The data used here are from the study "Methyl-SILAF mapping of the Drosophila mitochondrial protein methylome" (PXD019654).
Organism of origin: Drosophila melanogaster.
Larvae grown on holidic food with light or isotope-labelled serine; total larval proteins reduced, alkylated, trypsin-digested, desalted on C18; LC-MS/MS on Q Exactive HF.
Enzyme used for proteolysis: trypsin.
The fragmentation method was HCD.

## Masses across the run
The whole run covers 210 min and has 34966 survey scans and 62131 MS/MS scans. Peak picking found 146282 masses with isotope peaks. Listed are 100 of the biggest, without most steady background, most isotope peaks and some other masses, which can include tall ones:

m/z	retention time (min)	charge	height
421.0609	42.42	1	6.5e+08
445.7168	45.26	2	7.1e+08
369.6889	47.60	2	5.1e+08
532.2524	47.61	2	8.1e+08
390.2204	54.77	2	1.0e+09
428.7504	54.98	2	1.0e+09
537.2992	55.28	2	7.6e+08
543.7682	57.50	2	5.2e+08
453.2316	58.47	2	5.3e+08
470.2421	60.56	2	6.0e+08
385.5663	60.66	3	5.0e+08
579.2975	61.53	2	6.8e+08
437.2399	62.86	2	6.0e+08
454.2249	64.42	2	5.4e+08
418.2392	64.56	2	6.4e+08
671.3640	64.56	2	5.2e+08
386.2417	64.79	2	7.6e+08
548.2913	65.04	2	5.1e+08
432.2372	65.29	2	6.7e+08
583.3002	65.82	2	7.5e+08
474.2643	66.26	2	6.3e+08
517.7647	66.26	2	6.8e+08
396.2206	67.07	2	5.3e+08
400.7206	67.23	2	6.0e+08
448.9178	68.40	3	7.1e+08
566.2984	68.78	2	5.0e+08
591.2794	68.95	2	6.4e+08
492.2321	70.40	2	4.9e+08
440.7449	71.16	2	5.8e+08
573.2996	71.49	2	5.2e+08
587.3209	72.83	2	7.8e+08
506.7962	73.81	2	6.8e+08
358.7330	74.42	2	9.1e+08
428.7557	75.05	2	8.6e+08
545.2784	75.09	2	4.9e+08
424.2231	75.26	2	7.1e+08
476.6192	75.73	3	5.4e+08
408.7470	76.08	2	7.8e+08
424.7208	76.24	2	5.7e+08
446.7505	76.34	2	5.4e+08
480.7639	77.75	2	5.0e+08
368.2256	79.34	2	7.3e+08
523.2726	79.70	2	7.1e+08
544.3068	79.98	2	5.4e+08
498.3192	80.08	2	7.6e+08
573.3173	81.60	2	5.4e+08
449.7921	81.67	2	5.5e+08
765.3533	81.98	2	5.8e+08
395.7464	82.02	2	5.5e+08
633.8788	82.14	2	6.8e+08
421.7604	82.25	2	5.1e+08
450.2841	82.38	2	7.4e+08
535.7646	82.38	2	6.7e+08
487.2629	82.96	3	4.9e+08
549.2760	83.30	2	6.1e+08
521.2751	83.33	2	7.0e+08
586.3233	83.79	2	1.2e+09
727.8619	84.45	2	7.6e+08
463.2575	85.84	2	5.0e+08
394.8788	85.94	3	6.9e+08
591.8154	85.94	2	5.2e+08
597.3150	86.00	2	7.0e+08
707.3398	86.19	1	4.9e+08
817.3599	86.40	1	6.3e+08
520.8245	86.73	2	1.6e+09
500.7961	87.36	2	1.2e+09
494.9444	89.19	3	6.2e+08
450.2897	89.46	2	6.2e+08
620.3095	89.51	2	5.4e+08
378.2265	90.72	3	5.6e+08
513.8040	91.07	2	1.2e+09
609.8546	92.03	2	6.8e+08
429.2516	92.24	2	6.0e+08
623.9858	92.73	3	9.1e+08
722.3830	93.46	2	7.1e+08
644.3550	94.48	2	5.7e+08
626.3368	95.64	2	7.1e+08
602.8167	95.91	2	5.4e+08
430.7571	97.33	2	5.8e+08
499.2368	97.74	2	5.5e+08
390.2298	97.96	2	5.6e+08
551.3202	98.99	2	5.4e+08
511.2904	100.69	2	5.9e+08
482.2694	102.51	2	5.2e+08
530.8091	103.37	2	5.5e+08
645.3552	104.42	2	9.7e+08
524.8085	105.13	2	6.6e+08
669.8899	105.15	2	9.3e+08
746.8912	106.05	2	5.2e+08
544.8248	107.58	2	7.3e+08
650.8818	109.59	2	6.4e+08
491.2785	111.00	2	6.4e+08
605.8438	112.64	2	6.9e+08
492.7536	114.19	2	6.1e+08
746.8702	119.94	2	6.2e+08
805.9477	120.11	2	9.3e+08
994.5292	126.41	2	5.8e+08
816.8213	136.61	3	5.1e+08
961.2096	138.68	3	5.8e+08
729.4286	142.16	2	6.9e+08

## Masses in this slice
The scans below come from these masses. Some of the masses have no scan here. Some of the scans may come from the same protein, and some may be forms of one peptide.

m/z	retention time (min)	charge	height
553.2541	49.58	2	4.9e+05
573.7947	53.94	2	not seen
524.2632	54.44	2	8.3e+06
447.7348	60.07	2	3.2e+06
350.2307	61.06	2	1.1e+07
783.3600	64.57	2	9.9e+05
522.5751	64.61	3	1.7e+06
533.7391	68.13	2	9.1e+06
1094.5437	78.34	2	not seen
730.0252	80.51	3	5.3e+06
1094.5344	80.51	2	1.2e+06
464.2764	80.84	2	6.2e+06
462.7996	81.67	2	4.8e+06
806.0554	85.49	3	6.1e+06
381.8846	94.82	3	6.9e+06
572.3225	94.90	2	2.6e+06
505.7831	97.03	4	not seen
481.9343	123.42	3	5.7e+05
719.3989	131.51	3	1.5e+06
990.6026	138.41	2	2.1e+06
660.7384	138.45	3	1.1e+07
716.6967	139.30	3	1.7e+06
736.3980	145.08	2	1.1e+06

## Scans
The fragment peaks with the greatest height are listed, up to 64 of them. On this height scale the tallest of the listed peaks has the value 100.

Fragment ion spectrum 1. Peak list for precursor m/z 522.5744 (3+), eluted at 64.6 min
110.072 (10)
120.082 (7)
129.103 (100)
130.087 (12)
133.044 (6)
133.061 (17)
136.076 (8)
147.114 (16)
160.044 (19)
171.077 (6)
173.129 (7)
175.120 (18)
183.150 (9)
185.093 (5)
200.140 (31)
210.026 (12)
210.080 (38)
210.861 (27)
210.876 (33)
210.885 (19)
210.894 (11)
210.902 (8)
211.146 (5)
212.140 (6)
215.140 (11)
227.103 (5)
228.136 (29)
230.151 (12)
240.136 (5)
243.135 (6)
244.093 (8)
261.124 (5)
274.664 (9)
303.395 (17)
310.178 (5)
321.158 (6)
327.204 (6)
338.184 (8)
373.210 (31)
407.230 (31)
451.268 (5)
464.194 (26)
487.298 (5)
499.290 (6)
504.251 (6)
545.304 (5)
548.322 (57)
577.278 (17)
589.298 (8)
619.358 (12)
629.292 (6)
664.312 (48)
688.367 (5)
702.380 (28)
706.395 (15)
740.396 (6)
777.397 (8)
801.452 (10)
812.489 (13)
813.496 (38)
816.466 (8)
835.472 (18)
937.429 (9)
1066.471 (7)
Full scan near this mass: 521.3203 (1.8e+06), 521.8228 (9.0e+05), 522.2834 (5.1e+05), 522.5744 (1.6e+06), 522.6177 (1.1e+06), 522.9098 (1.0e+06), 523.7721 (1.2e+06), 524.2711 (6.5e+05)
Fragment annotation: 175.120 [y1] | 464.194 [y3] | 577.278 [y4] | 664.312 [y5] | 777.397 [y6] | 937.429 [y7] | 1066.471 [y8] | 244.093 [b2] | 629.292 [b5] | 133.044 [imm(C(cam))]
Interpretation: DQQKEC[Carbamidomethyl]LSIC[Carbamidomethyl]ER
Est. probability: 0.90
Protein: Large ribosomal subunit protein bL21m (mRpL21, Q9VVX4)

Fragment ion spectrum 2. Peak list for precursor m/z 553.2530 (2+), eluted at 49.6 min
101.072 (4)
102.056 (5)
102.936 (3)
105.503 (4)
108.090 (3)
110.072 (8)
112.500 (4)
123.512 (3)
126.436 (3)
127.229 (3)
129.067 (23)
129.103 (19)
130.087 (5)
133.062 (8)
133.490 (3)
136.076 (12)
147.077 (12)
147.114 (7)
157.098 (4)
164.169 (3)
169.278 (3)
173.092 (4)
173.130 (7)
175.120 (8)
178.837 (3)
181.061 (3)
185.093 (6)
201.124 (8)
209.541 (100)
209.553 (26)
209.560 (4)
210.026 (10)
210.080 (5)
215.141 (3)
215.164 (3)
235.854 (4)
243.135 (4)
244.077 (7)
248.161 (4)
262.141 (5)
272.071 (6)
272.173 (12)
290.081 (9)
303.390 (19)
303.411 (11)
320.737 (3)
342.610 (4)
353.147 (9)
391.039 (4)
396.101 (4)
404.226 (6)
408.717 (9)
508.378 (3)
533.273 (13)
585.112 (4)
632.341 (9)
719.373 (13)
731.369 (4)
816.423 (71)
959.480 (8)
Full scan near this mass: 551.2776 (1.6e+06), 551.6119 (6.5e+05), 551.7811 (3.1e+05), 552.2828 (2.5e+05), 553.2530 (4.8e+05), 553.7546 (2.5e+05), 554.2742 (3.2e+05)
Fragment annotation: 175.120 [y1] | 404.226 [y4] | 533.273 [y5] | 632.341 [y6] | 719.373 [y7] | 816.423 [y8] | 408.717 [y8(2+)] | 290.081 [b2] | 272.071 [b2-H2O] | 102.056 [a1]
Interpretation: EC[Carbamidomethyl]PSVESAAR
Est. probability: 0.99
Protein: NAD(P)H-hydrate epimerase (Naxe, Q9W2Y3)

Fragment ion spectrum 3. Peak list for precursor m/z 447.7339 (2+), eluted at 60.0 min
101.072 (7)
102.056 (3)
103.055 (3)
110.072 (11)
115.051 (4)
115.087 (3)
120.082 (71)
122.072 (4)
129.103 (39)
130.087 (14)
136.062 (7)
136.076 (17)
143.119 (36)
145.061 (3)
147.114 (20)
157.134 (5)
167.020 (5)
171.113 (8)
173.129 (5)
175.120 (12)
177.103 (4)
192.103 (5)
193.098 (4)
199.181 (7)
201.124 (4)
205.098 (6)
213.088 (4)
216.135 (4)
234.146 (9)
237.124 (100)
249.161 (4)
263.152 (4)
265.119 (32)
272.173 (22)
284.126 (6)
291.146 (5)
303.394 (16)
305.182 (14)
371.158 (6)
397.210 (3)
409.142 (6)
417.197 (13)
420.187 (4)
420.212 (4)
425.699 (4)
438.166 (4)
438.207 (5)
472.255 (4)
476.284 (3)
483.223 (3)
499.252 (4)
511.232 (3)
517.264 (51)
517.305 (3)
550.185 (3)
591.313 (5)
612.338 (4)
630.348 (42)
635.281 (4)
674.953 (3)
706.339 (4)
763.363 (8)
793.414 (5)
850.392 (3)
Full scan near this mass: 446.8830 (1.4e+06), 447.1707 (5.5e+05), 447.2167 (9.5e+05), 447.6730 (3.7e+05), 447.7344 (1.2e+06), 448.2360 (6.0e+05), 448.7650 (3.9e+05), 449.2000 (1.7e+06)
Fragment annotation: 147.114 [y1] | 234.146 [y2] | 305.182 [y3] | 420.212 [y4] | 517.264 [y5] | 630.348 [y6] | 793.414 [y7] | 397.210 [y7(2+)] | 265.119 [b2] | 129.103 [y1-H2O] | 130.087 [y1-NH3] | 216.135 [y2-H2O] | 499.252 [y5-H2O] | 612.338 [y6-H2O] | 237.124 [a2] | 213.088 [internal-PD] | 284.126 [internal-PDA] | 371.158 [internal-PDAS] | 136.076 [imm(Y)]
Interpretation: TYLPDASK
Est. probability: 0.99
Protein: GH02741p1 (CG9865(uORF1), B7YZN8)

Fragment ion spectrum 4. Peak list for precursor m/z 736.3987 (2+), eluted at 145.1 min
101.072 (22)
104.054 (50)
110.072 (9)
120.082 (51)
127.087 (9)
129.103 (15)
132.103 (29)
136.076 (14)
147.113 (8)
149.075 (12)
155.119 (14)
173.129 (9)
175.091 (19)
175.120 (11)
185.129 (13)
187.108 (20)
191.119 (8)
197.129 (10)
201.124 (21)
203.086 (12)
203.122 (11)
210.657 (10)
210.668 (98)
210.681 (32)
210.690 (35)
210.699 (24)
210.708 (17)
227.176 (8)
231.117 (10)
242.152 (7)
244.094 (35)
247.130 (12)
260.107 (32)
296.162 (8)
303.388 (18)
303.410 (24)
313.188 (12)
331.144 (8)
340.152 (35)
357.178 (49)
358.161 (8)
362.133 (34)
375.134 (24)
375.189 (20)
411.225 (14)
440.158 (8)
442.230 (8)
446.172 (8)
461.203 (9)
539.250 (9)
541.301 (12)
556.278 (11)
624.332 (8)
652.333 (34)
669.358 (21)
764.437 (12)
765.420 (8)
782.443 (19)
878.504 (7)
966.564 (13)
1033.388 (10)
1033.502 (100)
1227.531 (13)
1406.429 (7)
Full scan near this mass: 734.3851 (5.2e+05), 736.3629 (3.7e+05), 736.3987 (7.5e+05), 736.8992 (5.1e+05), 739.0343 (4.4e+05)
Fragment annotation: 132.103 [y1] | 247.130 [y2] | 375.189 [y3] | 313.188 [b3] | 442.230 [b4] | 556.278 [b5] | 669.358 [b6] | 782.443 [b7] | 966.564 [b9] | 357.178 [y3-H2O] | 358.161 [y3-NH3] | 296.162 [b3-NH3] | 539.250 [b5-NH3] | 652.333 [b6-NH3] | 764.437 [b7-H2O] | 765.420 [b7-NH3] | 878.504 [b8-NH3] | 101.072 [a1] | 331.144 [internal-AMQ] | 375.134 [internal-MQD] | 446.172 [internal-AMQD] | 104.054 [imm(M)]
Interpretation: QALENIILAMQDL
Est. probability: 0.99
Protein: Decaprenyl diphosphate synthase subunit 2, isoform A (Pdss2, Q9VP87)

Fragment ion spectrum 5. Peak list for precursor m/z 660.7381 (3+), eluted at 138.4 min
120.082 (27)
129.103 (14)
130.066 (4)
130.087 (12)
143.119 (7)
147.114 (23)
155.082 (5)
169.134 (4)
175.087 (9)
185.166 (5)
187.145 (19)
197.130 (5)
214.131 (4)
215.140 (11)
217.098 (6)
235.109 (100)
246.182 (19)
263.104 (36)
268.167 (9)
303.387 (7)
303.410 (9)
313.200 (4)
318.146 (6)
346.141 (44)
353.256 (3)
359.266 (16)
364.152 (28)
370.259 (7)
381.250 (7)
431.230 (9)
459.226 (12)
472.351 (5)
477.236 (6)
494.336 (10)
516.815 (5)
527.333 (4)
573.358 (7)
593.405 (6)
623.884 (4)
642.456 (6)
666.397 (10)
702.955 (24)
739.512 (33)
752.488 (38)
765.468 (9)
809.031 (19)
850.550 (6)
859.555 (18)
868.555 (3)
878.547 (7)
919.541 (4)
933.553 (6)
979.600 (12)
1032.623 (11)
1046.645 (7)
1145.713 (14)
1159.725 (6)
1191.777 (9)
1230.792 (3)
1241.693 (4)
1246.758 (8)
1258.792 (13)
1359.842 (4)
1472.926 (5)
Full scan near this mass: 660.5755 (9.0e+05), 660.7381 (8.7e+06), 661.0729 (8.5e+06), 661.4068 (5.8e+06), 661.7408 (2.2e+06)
Fragment annotation: 147.114 [y1] | 246.182 [y2] | 359.266 [y3] | 472.351 [y4] | 642.456 [y6] | 739.512 [y7] | 370.259 [y7(2+)] | 868.555 [y8] | 1191.777 [y11] | 702.955 [y13(2+)] | 752.488 [y14(2+)] | 809.031 [y15(2+)] | 859.555 [y16(2+)] | 263.104 [b2] | 364.152 [b3] | 477.236 [b4] | 1241.693 [b11] | 129.103 [y1-H2O] | 130.087 [y1-NH3] | 850.550 [y8-H2O] | 346.141 [b3-H2O] | 459.226 [b4-H2O] | 235.109 [a2] | 155.082 [internal-PG] | 187.145 [internal-TL-CO] | 197.130 [internal-TL-H2O] | 214.131 [internal-GR] | 215.140 [internal-TL] | 268.167 [internal-PGL] | 313.200 [internal-VGR] | 381.250 [internal-PGLI] | 494.336 [internal-PGLIL] | 593.405 [internal-PGLILV] | 120.082 [imm(F)]
Interpretation: DFTLVGRPILEPGLILVK
Est. probability: 0.99
Protein: Large ribosomal subunit protein bL21m (mRpL21, Q9VVX4)

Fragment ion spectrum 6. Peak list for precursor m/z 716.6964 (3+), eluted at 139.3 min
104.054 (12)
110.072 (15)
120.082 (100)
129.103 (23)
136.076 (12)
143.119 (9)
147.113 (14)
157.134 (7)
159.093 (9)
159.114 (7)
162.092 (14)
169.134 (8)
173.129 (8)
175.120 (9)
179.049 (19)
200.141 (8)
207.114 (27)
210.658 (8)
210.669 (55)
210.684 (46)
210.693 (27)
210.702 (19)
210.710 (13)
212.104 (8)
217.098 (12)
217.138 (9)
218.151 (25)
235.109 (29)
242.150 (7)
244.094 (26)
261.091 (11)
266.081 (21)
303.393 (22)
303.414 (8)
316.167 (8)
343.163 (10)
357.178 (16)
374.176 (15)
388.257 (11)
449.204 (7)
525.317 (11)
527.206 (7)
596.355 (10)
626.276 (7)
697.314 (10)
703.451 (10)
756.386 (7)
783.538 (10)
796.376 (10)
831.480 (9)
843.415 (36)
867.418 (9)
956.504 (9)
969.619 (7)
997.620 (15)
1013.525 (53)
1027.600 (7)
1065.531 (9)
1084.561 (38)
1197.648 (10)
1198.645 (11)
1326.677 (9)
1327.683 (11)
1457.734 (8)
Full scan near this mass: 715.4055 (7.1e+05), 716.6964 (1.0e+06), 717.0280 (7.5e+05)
Fragment annotation: 147.113 [y1] | 218.151 [y2] | 159.114 [y3(2+)] | 388.257 [y4] | 525.317 [y5] | 596.355 [y6] | 756.386 [y7] | 843.415 [y8] | 956.504 [y9] | 1013.525 [y10] | 1084.561 [y11] | 1197.648 [y12] | 1457.734 [y14] | 235.109 [b2] | 449.204 [b4] | 129.103 [y1-H2O] | 200.141 [y2-H2O] | 217.098 [b2-H2O] | 316.167 [b3-H2O] | 207.114 [a2] | 242.150 [internal-QL] | 244.094 [internal-DQ] | 261.091 [internal-ME] | 343.163 [internal-VDQ] | 357.178 [internal-DQL] | 374.176 [internal-LME] | 104.054 [imm(M)] | 110.072 [imm(H)] | 120.082 [imm(F)] | 1198.645 [y12 isotope]
Interpretation: FSVDQLMELAGLSC[Carbamidomethyl]AHAVAK with an M+1 precursor
Est. probability: 0.99
Protein: NAD(P)H-hydrate epimerase (Naxe, Q9W2Y3)

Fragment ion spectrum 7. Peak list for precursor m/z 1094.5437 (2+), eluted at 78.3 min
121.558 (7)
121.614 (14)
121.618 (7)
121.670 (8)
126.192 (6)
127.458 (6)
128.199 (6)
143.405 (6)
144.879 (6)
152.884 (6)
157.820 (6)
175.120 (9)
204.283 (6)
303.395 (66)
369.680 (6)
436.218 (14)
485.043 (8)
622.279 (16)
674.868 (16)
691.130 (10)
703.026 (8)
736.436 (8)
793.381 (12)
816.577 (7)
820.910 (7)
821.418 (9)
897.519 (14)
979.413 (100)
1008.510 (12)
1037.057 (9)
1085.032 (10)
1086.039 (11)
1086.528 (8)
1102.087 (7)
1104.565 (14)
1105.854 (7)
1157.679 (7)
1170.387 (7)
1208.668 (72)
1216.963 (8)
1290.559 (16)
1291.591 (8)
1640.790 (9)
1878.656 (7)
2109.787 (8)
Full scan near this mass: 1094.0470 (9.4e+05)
Fragment annotation: 175.120 [y1] | 436.218 [y4] | 622.279 [y6] | 979.413 [y10] | 1290.559 [y13] | 897.519 [b8] | 1208.668 [b11] | 1085.032 [prec-H2O(2+)]
Interpretation: INSIELARPVDGNGEGESSSR with an M+1 precursor
Est. probability: 0.90
Protein: Large ribosomal subunit protein bL21m (mRpL21, Q9VVX4)

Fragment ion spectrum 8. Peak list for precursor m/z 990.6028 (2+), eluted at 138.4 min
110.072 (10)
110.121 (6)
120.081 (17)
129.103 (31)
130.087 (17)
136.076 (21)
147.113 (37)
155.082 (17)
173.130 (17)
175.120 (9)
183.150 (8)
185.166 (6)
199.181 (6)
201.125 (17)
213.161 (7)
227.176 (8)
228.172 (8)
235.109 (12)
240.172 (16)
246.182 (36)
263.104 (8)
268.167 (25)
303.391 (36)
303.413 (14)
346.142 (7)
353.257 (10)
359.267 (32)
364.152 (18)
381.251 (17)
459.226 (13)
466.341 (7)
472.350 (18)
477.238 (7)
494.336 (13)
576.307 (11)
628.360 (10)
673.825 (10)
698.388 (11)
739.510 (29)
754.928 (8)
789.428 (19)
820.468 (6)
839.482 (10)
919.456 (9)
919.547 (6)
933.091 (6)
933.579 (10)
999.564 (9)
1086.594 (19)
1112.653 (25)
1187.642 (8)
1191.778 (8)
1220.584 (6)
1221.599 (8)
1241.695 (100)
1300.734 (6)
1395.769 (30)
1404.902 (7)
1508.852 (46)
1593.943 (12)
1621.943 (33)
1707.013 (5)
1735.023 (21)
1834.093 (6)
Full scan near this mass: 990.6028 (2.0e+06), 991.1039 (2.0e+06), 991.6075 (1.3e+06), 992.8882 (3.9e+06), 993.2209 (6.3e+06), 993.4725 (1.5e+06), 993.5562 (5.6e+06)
Same neutral mass as scan 5, in a different charge state and at about the same time. Recurring here: scan 5's b4, b11, y1, y2, y3, y4, y7 and y11.
Fragment annotation: 147.113 [y1] | 246.182 [y2] | 359.267 [y3] | 472.350 [y4] | 739.510 [y7] | 1191.778 [y11] | 1404.902 [y13] | 933.091 [y17(2+)] | 263.104 [b2] | 364.152 [b3] | 477.238 [b4] | 576.307 [b5] | 789.428 [b7] | 999.564 [b9] | 1112.653 [b10] | 1241.695 [b11] | 1395.769 [b13] | 698.388 [b13(2+)] | 1508.852 [b14] | 754.928 [b14(2+)] | 1621.943 [b15] | 1735.023 [b16] | 1834.093 [b17] | 129.103 [y1-H2O] | 130.087 [y1-NH3] | 228.172 [y2-H2O] | 346.142 [b3-H2O] | 459.226 [b4-H2O] | 235.109 [a2] | 1593.943 [a15] | 155.082 [internal-PG] | 185.166 [internal-LV-CO] | 199.181 [internal-IL-CO] | 213.161 [internal-LV] | 227.176 [internal-IL] | 268.167 [internal-PGL] | 381.251 [internal-PGLI] | 494.336 [internal-PGLIL] | 120.081 [imm(F)]
Interpretation: DFTLVGRPILEPGLILVK
Est. probability: 0.99
Protein: Large ribosomal subunit protein bL21m (mRpL21, Q9VVX4)

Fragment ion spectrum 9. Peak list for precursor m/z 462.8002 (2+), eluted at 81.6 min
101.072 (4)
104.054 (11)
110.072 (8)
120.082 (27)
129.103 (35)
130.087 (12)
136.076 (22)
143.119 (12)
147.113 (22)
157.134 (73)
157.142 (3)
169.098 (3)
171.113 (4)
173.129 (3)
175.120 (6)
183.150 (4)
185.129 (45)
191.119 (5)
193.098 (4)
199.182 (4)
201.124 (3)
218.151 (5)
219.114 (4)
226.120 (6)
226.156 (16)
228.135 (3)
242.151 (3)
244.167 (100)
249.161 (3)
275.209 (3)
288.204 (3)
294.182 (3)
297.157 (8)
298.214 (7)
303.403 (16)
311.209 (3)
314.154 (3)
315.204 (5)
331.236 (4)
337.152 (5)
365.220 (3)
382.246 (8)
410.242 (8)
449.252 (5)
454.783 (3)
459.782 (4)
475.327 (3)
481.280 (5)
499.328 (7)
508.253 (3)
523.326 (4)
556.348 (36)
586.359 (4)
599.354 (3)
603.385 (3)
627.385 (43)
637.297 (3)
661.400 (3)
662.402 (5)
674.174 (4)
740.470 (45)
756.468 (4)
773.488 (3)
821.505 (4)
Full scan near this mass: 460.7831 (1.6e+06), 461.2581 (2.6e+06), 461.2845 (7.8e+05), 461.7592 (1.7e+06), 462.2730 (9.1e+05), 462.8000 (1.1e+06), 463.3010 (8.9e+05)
Fragment annotation: 147.113 [y1] | 218.151 [y2] | 331.236 [y3] | 499.328 [y5] | 556.348 [y6] | 627.385 [y7] | 740.470 [y8] | 185.129 [b2] | 298.214 [b3] | 523.326 [b6] | 129.103 [y1-H2O] | 130.087 [y1-NH3] | 201.124 [y2-NH3] | 157.134 [a2] | 169.098 [internal-PA] | 226.120 [internal-AGP] | 242.151 [internal-LAG] | 297.157 [internal-AGPA]
Interpretation: AILAGPALAK
Est. probability: 0.99
Protein: Decaprenyl diphosphate synthase subunit 2, isoform A (Pdss2, Q9VP87)

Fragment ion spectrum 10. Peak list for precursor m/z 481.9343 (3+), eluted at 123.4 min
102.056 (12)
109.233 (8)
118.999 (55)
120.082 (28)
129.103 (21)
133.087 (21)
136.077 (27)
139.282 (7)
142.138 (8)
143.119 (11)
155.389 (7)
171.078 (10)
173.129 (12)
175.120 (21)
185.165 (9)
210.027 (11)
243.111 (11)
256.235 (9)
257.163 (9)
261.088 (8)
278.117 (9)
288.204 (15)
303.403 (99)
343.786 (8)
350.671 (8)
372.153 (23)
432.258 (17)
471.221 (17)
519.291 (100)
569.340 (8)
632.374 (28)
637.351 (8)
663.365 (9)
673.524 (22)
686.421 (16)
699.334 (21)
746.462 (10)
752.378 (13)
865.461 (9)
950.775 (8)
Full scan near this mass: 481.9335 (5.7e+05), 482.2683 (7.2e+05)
Fragment annotation: 175.120 [y1] | 432.258 [y4] | 519.291 [y5] | 632.374 [y6] | 243.111 [b2] | 372.153 [b3] | 471.221 [b4] | 699.334 [b6] | 257.163 [y2-NH3] | 102.056 [imm(E)]
Interpretation: NQEVVELISSAVR
Est. probability: 0.99
Protein: Decaprenyl diphosphate synthase subunit 2, isoform A (Pdss2, Q9VP87)

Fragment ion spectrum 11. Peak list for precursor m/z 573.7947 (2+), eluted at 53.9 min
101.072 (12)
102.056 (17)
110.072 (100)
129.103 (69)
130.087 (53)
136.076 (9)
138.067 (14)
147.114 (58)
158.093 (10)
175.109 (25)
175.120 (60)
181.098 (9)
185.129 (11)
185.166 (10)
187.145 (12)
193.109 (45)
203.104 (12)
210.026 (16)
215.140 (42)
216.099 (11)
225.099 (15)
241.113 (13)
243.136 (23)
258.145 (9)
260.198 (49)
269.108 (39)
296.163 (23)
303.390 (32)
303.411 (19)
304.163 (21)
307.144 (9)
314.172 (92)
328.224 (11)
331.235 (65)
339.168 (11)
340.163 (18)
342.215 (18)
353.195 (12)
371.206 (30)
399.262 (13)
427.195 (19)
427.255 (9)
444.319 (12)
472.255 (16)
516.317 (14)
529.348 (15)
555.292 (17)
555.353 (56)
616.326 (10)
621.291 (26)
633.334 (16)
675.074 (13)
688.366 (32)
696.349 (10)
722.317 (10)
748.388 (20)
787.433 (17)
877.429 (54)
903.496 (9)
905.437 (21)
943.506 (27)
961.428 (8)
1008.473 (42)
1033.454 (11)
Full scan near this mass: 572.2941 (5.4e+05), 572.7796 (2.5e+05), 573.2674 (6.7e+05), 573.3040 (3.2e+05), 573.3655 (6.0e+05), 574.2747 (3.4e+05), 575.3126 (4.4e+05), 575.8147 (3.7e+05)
Fragment annotation: no assignments
Interpretation: no peptide assigned

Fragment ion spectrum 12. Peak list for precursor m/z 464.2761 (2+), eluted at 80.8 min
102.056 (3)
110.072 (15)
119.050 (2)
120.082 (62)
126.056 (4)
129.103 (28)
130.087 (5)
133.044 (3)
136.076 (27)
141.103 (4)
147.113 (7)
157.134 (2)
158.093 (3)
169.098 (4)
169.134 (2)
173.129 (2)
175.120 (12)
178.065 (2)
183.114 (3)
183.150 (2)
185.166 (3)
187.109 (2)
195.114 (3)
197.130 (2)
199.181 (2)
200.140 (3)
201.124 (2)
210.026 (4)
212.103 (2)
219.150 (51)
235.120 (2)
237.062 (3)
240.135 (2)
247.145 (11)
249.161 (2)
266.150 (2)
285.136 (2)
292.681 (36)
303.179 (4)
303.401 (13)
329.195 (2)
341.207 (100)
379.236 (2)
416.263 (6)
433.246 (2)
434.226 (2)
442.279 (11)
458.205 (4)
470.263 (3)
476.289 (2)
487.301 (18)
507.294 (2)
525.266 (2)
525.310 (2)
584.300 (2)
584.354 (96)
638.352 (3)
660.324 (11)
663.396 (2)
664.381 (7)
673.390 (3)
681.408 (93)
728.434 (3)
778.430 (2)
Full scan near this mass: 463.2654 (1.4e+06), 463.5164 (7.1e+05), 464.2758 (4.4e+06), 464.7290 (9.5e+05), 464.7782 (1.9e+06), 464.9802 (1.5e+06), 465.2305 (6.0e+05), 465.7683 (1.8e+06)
Fragment annotation: 175.120 [y1] | 303.179 [y2] | 416.263 [y3] | 487.301 [y4] | 584.354 [y5] | 292.681 [y5(2+)] | 681.408 [y6] | 341.207 [y6(2+)] | 247.145 [b2] | 158.093 [y1-NH3] | 664.381 [y6-NH3] | 219.150 [a2] | 141.103 [internal-PA-CO] | 169.098 [internal-PA] | 169.134 [internal-VP-CO] | 195.114 [internal-PP] | 197.130 [internal-VP] | 266.150 [internal-PPA] | 379.236 [internal-PPAL] | 507.294 [internal-PPALQ] | 120.082 [imm(F)]
Interpretation: FVPPALQR
Est. probability: 0.99
Protein: NAD(P)H-hydrate epimerase (Naxe, Q9W2Y3)

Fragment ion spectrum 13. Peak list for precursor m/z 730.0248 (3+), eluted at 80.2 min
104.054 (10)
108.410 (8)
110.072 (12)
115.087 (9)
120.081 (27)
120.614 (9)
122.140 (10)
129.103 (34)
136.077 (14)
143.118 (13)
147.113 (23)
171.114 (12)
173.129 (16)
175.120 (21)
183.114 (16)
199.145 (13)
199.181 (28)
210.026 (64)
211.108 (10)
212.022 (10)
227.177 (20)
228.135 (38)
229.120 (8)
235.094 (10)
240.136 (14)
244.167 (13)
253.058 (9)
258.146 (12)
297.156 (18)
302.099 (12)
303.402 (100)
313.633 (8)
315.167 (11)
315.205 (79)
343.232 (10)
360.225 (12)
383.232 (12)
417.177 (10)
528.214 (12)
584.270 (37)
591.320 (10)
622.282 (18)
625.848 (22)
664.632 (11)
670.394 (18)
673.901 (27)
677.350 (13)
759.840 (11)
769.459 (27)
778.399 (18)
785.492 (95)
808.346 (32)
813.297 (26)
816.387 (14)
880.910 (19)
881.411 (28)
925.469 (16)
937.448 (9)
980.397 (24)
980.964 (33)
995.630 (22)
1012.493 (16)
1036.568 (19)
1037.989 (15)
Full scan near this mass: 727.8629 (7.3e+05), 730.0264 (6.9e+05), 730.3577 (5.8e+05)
Fragment annotation: 175.120 [y1] | 622.282 [y6] | 808.346 [y8] | 980.397 [y10] | 759.840 [y15(2+)] | 816.387 [y16(2+)] | 880.910 [y17(2+)] | 937.448 [y18(2+)] | 980.964 [y19(2+)] | 1037.989 [y20(2+)] | 228.135 [b2] | 315.167 [b3] | 211.108 [b2-NH3] | 297.156 [b3-H2O] | 302.099 [internal-N[Deamidated]GE] | 881.411 [y17(2+) isotope]
Interpretation: INSIELARPVDGN[Deamidated]GEGESSSR
Est. probability: 0.95
Protein: Large ribosomal subunit protein bL21m (mRpL21, Q9VVX4)

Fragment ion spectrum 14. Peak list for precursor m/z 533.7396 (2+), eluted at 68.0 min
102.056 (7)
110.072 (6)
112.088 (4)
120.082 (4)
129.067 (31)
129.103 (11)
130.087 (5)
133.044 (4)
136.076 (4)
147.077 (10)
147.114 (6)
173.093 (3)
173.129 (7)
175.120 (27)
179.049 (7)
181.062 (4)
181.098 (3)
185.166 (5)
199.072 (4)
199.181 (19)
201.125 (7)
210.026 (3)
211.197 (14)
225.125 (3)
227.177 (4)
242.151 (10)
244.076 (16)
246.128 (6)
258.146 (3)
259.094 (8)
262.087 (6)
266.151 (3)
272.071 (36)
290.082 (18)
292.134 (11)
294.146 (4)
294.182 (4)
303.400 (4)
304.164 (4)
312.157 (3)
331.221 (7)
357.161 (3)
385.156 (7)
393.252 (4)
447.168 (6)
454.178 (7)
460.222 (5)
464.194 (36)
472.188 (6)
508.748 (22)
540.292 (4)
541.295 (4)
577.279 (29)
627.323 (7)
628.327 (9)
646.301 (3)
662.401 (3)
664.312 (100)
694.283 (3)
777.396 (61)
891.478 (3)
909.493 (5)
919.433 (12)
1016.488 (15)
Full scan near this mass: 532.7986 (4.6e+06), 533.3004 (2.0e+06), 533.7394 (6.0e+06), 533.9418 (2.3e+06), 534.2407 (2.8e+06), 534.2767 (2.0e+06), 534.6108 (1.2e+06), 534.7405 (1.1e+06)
Relative to scan 1, this peptide measures about 499.24 Da lighter. Recurring here: that scan's y1, y3, y4, y5 and y6.
Fragment annotation: 175.120 [y1] | 304.164 [y2] | 464.194 [y3] | 577.279 [y4] | 664.312 [y5] | 777.396 [y6] | 290.082 [b2] | 447.168 [y3-NH3] | 646.301 [y5-H2O] | 272.071 [b2-H2O] | 385.156 [b3-H2O] | 472.188 [b4-H2O] | 102.056 [a1] | 262.087 [a2] | 173.129 [internal-LS-CO] | 201.125 [internal-LS] | 112.088 [imm(R-NH3)] | 133.044 [imm(C(cam))]
Interpretation: EC[Carbamidomethyl]LSIC[Carbamidomethyl]ER
Est. probability: 0.99
Protein: Large ribosomal subunit protein bL21m (mRpL21, Q9VVX4)

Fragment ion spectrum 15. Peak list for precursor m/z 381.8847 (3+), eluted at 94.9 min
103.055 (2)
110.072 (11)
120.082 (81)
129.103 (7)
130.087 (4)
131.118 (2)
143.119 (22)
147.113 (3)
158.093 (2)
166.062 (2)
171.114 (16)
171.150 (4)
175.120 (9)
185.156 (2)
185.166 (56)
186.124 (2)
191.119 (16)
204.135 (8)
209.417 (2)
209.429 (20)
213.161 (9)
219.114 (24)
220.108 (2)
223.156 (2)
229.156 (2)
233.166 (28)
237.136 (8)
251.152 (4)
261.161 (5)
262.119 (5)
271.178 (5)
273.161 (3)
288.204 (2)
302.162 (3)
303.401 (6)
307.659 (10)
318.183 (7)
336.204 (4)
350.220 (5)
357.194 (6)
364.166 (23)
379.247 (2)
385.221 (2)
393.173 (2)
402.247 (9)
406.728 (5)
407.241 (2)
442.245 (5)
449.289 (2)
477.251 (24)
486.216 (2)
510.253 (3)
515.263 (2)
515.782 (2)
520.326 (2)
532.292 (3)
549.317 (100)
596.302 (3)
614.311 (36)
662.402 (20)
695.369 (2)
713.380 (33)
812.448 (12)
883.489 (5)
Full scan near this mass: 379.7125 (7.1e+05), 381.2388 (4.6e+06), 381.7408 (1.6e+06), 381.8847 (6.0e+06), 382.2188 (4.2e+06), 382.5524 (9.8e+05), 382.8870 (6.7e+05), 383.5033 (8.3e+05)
Fragment annotation: 147.113 [y1] | 204.135 [y2] | 364.166 [y3] | 477.251 [y4] | 614.311 [y5] | 307.659 [y5(2+)] | 713.380 [y6] | 357.194 [y6(2+)] | 812.448 [y7] | 406.728 [y7(2+)] | 883.489 [y8] | 442.245 [y8(2+)] | 515.782 [y9(2+)] | 261.161 [b2] | 129.103 [y1-H2O] | 130.087 [y1-NH3] | 186.124 [y2-H2O] | 233.166 [a2] | 143.119 [internal-AV-CO] | 171.114 [internal-AV] | 191.119 [internal-FA-CO] | 219.114 [internal-FA] | 223.156 [internal-HL-CO] | 237.136 [internal-VH] | 251.152 [internal-HL] | 318.183 [internal-FAV] | 336.204 [internal-VVH] | 350.220 [internal-VHL] | 407.241 [internal-AVVH] | 449.289 [internal-VVHL] | 510.253 [internal-VHLC[Carbamidomethyl]] | 110.072 [imm(H)] | 120.082 [imm(F)]
Interpretation: LFAVVHLC[Carbamidomethyl]GK
Est. probability: 0.99
Protein: Large ribosomal subunit protein bL21m (mRpL21, Q9VVX4)

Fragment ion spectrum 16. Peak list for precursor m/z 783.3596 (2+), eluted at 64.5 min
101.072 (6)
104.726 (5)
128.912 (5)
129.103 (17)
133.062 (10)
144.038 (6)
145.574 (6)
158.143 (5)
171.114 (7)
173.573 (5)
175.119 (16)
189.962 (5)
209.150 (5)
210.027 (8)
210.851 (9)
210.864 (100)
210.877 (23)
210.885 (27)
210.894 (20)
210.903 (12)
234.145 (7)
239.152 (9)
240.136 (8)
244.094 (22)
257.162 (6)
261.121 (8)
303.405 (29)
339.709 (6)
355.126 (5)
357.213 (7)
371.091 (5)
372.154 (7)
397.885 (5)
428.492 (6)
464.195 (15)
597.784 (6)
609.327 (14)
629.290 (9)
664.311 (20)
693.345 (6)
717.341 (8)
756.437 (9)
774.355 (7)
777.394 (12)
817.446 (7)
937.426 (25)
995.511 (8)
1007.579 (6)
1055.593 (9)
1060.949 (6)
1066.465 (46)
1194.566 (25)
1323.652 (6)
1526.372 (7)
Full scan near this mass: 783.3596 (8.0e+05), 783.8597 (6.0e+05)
Same neutral mass as scan 1, in a different charge state and at about the same time. The peaks in common include scan 1's b2, b5, y1, y3, y5, y6, y7 and y8.
Fragment annotation: 175.119 [y1] | 464.195 [y3] | 664.311 [y5] | 777.394 [y6] | 937.426 [y7] | 1066.465 [y8] | 1194.566 [y9] | 597.784 [y9(2+)] | 244.094 [b2] | 372.154 [b3] | 629.290 [b5] | 355.126 [b3-NH3] | 774.355 [prec-H2O(2+)] | 101.072 [imm(Q)]
Interpretation: DQQKEC[Carbamidomethyl]LSIC[Carbamidomethyl]ER
Est. probability: 0.99
Protein: Large ribosomal subunit protein bL21m (mRpL21, Q9VVX4)

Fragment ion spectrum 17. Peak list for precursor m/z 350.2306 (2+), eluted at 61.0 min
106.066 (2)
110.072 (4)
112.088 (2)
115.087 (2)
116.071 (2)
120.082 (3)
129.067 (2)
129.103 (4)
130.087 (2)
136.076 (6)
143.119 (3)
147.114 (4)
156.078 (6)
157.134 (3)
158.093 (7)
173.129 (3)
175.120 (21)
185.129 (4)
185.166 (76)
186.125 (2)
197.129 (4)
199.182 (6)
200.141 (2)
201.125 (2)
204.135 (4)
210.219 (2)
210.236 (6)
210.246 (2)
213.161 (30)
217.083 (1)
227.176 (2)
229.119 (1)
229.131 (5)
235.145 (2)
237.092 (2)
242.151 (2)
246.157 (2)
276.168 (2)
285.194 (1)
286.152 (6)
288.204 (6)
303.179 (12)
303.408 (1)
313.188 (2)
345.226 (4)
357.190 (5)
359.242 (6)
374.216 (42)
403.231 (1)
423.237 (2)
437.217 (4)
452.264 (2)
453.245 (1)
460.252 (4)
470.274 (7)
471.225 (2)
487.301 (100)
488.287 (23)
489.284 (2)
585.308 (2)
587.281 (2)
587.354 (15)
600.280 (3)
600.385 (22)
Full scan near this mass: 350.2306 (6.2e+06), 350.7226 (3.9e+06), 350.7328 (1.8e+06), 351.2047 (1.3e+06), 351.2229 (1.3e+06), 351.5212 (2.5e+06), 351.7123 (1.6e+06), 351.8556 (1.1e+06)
Fragment annotation: 175.120 [y1] | 246.157 [y2] | 303.179 [y3] | 374.216 [y4] | 487.301 [y5] | 600.385 [y6] | 213.161 [b2] | 158.093 [y1-NH3] | 229.131 [y2-NH3] | 286.152 [y3-NH3] | 357.190 [y4-NH3] | 470.274 [y5-NH3] | 185.166 [a2] | 129.067 [internal-AG] | 157.134 [internal-LA-CO] | 185.129 [internal-LA] | 199.182 [internal-LL-CO] | 227.176 [internal-LL] | 242.151 [internal-LAG] | 313.188 [internal-LAGA] | 112.088 [imm(R-NH3)]
Interpretation: VLLAGAR
Est. probability: 0.99
Protein: Large ribosomal subunit protein bL21m (mRpL21, Q9VVX4)

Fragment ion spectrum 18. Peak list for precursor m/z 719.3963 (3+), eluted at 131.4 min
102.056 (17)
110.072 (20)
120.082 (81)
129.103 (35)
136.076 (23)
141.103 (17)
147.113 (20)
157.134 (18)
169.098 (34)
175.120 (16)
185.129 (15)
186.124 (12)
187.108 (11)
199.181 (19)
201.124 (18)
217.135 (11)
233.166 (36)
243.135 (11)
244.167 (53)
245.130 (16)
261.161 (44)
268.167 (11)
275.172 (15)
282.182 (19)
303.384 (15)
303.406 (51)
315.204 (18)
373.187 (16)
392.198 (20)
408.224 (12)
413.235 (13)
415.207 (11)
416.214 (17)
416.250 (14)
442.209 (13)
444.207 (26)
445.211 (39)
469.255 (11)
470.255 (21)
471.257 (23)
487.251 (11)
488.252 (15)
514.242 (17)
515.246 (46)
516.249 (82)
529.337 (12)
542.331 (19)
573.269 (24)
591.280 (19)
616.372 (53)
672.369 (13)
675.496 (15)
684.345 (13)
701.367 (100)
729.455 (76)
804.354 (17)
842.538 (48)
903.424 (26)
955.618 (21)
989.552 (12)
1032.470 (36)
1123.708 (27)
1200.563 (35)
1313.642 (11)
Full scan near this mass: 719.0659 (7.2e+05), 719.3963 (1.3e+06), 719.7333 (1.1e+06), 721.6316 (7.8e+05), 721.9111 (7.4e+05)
Fragment annotation: 147.113 [y1] | 244.167 [y2] | 315.204 [y3] | 416.250 [y4] | 529.337 [y5] | 616.372 [y6] | 729.455 [y7] | 842.538 [y8] | 955.618 [y9] | 1123.708 [y11] | 186.124 [b2] | 804.354 [b7] | 903.424 [b8] | 1032.470 [b9] | 1200.563 [b11] | 1313.642 [b12] | 129.103 [y1-H2O] | 169.098 [b2-NH3] | 282.182 [b3-NH3] | 141.103 [b3-H2O(2+)] | 102.056 [imm(E)]
Interpretation: GKLTEC[Carbamidomethyl]DVEPALLISLTAPK with an M+1 precursor
Est. probability: 0.99
Protein: NAD(P)H-hydrate epimerase (Naxe, Q9W2Y3)

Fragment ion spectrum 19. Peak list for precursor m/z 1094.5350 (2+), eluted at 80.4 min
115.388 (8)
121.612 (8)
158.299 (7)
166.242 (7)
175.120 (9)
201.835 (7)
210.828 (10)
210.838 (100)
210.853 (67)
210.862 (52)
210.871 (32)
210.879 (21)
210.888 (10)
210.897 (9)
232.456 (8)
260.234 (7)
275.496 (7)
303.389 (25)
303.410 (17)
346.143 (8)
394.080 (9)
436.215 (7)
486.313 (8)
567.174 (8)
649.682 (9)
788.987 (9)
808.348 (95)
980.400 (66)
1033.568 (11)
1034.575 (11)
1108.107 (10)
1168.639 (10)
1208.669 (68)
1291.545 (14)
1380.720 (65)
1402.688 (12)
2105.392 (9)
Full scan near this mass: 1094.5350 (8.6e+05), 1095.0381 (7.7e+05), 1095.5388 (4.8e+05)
Same neutral mass as scan 13, in a different charge state and at about the same time. Shared peaks include that scan's y1, y8 and y10.
Fragment annotation: 175.120 [y1] | 436.215 [y4] | 808.348 [y8] | 980.400 [y10] | 1291.545 [y13] | 1208.669 [b11] | 1380.720 [b13]
Interpretation: INSIELARPVDGN[Deamidated]GEGESSSR
Est. probability: 0.90
Protein: Large ribosomal subunit protein bL21m (mRpL21, Q9VVX4)

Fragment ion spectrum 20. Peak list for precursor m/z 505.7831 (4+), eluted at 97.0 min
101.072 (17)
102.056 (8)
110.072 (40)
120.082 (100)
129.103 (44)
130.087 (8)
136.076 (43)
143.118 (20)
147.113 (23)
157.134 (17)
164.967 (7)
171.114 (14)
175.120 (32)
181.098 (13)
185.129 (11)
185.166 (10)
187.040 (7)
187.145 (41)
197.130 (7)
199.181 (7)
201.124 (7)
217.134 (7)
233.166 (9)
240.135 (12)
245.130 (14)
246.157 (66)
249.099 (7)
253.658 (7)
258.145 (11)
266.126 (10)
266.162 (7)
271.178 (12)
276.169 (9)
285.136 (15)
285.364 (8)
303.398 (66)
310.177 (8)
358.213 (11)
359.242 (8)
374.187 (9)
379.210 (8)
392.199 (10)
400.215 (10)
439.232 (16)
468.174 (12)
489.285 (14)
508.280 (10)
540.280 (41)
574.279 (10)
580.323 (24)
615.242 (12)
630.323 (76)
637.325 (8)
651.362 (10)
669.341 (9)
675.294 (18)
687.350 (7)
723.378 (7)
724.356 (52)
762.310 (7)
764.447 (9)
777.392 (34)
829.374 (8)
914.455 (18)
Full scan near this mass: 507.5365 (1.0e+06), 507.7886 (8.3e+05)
Fragment annotation: 175.120 [y1] | 246.157 [y2] | 181.098 [y3(2+)] | 630.323 [y6] | 777.392 [y7] | 914.455 [y8] | 266.162 [b2] | 580.323 [b6] | 764.447 [b8] | 379.210 [internal-LQH] | 101.072 [imm(Q)] | 110.072 [imm(H)] | 120.082 [imm(F)]
Interpretation: KHTAAALAVLQHFPATDAR with an M+2 precursor
Est. probability: 0.99
Protein: Decaprenyl diphosphate synthase subunit 2, isoform A (Pdss2, Q9VP87)

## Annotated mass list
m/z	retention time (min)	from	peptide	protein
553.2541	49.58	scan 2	EC[Carbamidomethyl]PSVESAAR	Naxe
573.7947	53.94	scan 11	not assigned	-
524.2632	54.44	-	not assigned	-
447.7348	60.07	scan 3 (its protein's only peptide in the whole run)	TYLPDASK	GH02741p1 (B7YZN8) (rests on one peptide)
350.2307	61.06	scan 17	VLLAGAR	mRpL21
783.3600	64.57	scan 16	DQQKEC[Carbamidomethyl]LSIC[Carbamidomethyl]ER	mRpL21
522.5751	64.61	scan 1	DQQKEC[Carbamidomethyl]LSIC[Carbamidomethyl]ER	mRpL21
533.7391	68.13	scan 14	EC[Carbamidomethyl]LSIC[Carbamidomethyl]ER	mRpL21
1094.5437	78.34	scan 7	INSIELARPVDGNGEGESSSR with an M+1 precursor	mRpL21
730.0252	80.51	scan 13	INSIELARPVDGN[Deamidated]GEGESSSR	mRpL21
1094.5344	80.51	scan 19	INSIELARPVDGN[Deamidated]GEGESSSR	mRpL21
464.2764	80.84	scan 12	FVPPALQR	Naxe
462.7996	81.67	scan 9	AILAGPALAK	Pdss2
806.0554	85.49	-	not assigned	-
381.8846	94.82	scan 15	LFAVVHLC[Carbamidomethyl]GK	mRpL21
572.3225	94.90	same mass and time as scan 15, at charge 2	LFAVVHLC[Carbamidomethyl]GK	mRpL21
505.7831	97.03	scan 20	KHTAAALAVLQHFPATDAR with an M+2 precursor	Pdss2
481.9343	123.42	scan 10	NQEVVELISSAVR	Pdss2
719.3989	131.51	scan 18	GKLTEC[Carbamidomethyl]DVEPALLISLTAPK with an M+1 precursor	Naxe
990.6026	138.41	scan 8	DFTLVGRPILEPGLILVK	mRpL21
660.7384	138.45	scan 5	DFTLVGRPILEPGLILVK	mRpL21
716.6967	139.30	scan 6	FSVDQLMELAGLSC[Carbamidomethyl]AHAVAK with an M+1 precursor	Naxe
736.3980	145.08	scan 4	QALENIILAMQDL	Pdss2

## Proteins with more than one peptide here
- Scans 1, 5, 7, 8, 13, 14, 15, 16, 17 and 19: 6 peptides of Large ribosomal subunit protein bL21m (mRpL21, Q9VVX4). These scans cover residues 54-65, 78-87, 116-140 and 178-198 of its 201 residues.
- Scans 2, 6, 12 and 18: 4 peptides of NAD(P)H-hydrate epimerase (Naxe, Q9W2Y3). These scans cover residues 24-43, 110-119, 169-188 and 205-212 of its 230 residues.
- Scans 4, 9, 10 and 20: 4 peptides of Decaprenyl diphosphate synthase subunit 2, isoform A (Pdss2, Q9VP87). These scans cover residues 228-240, 401-410 and 417-448 of its 448 residues.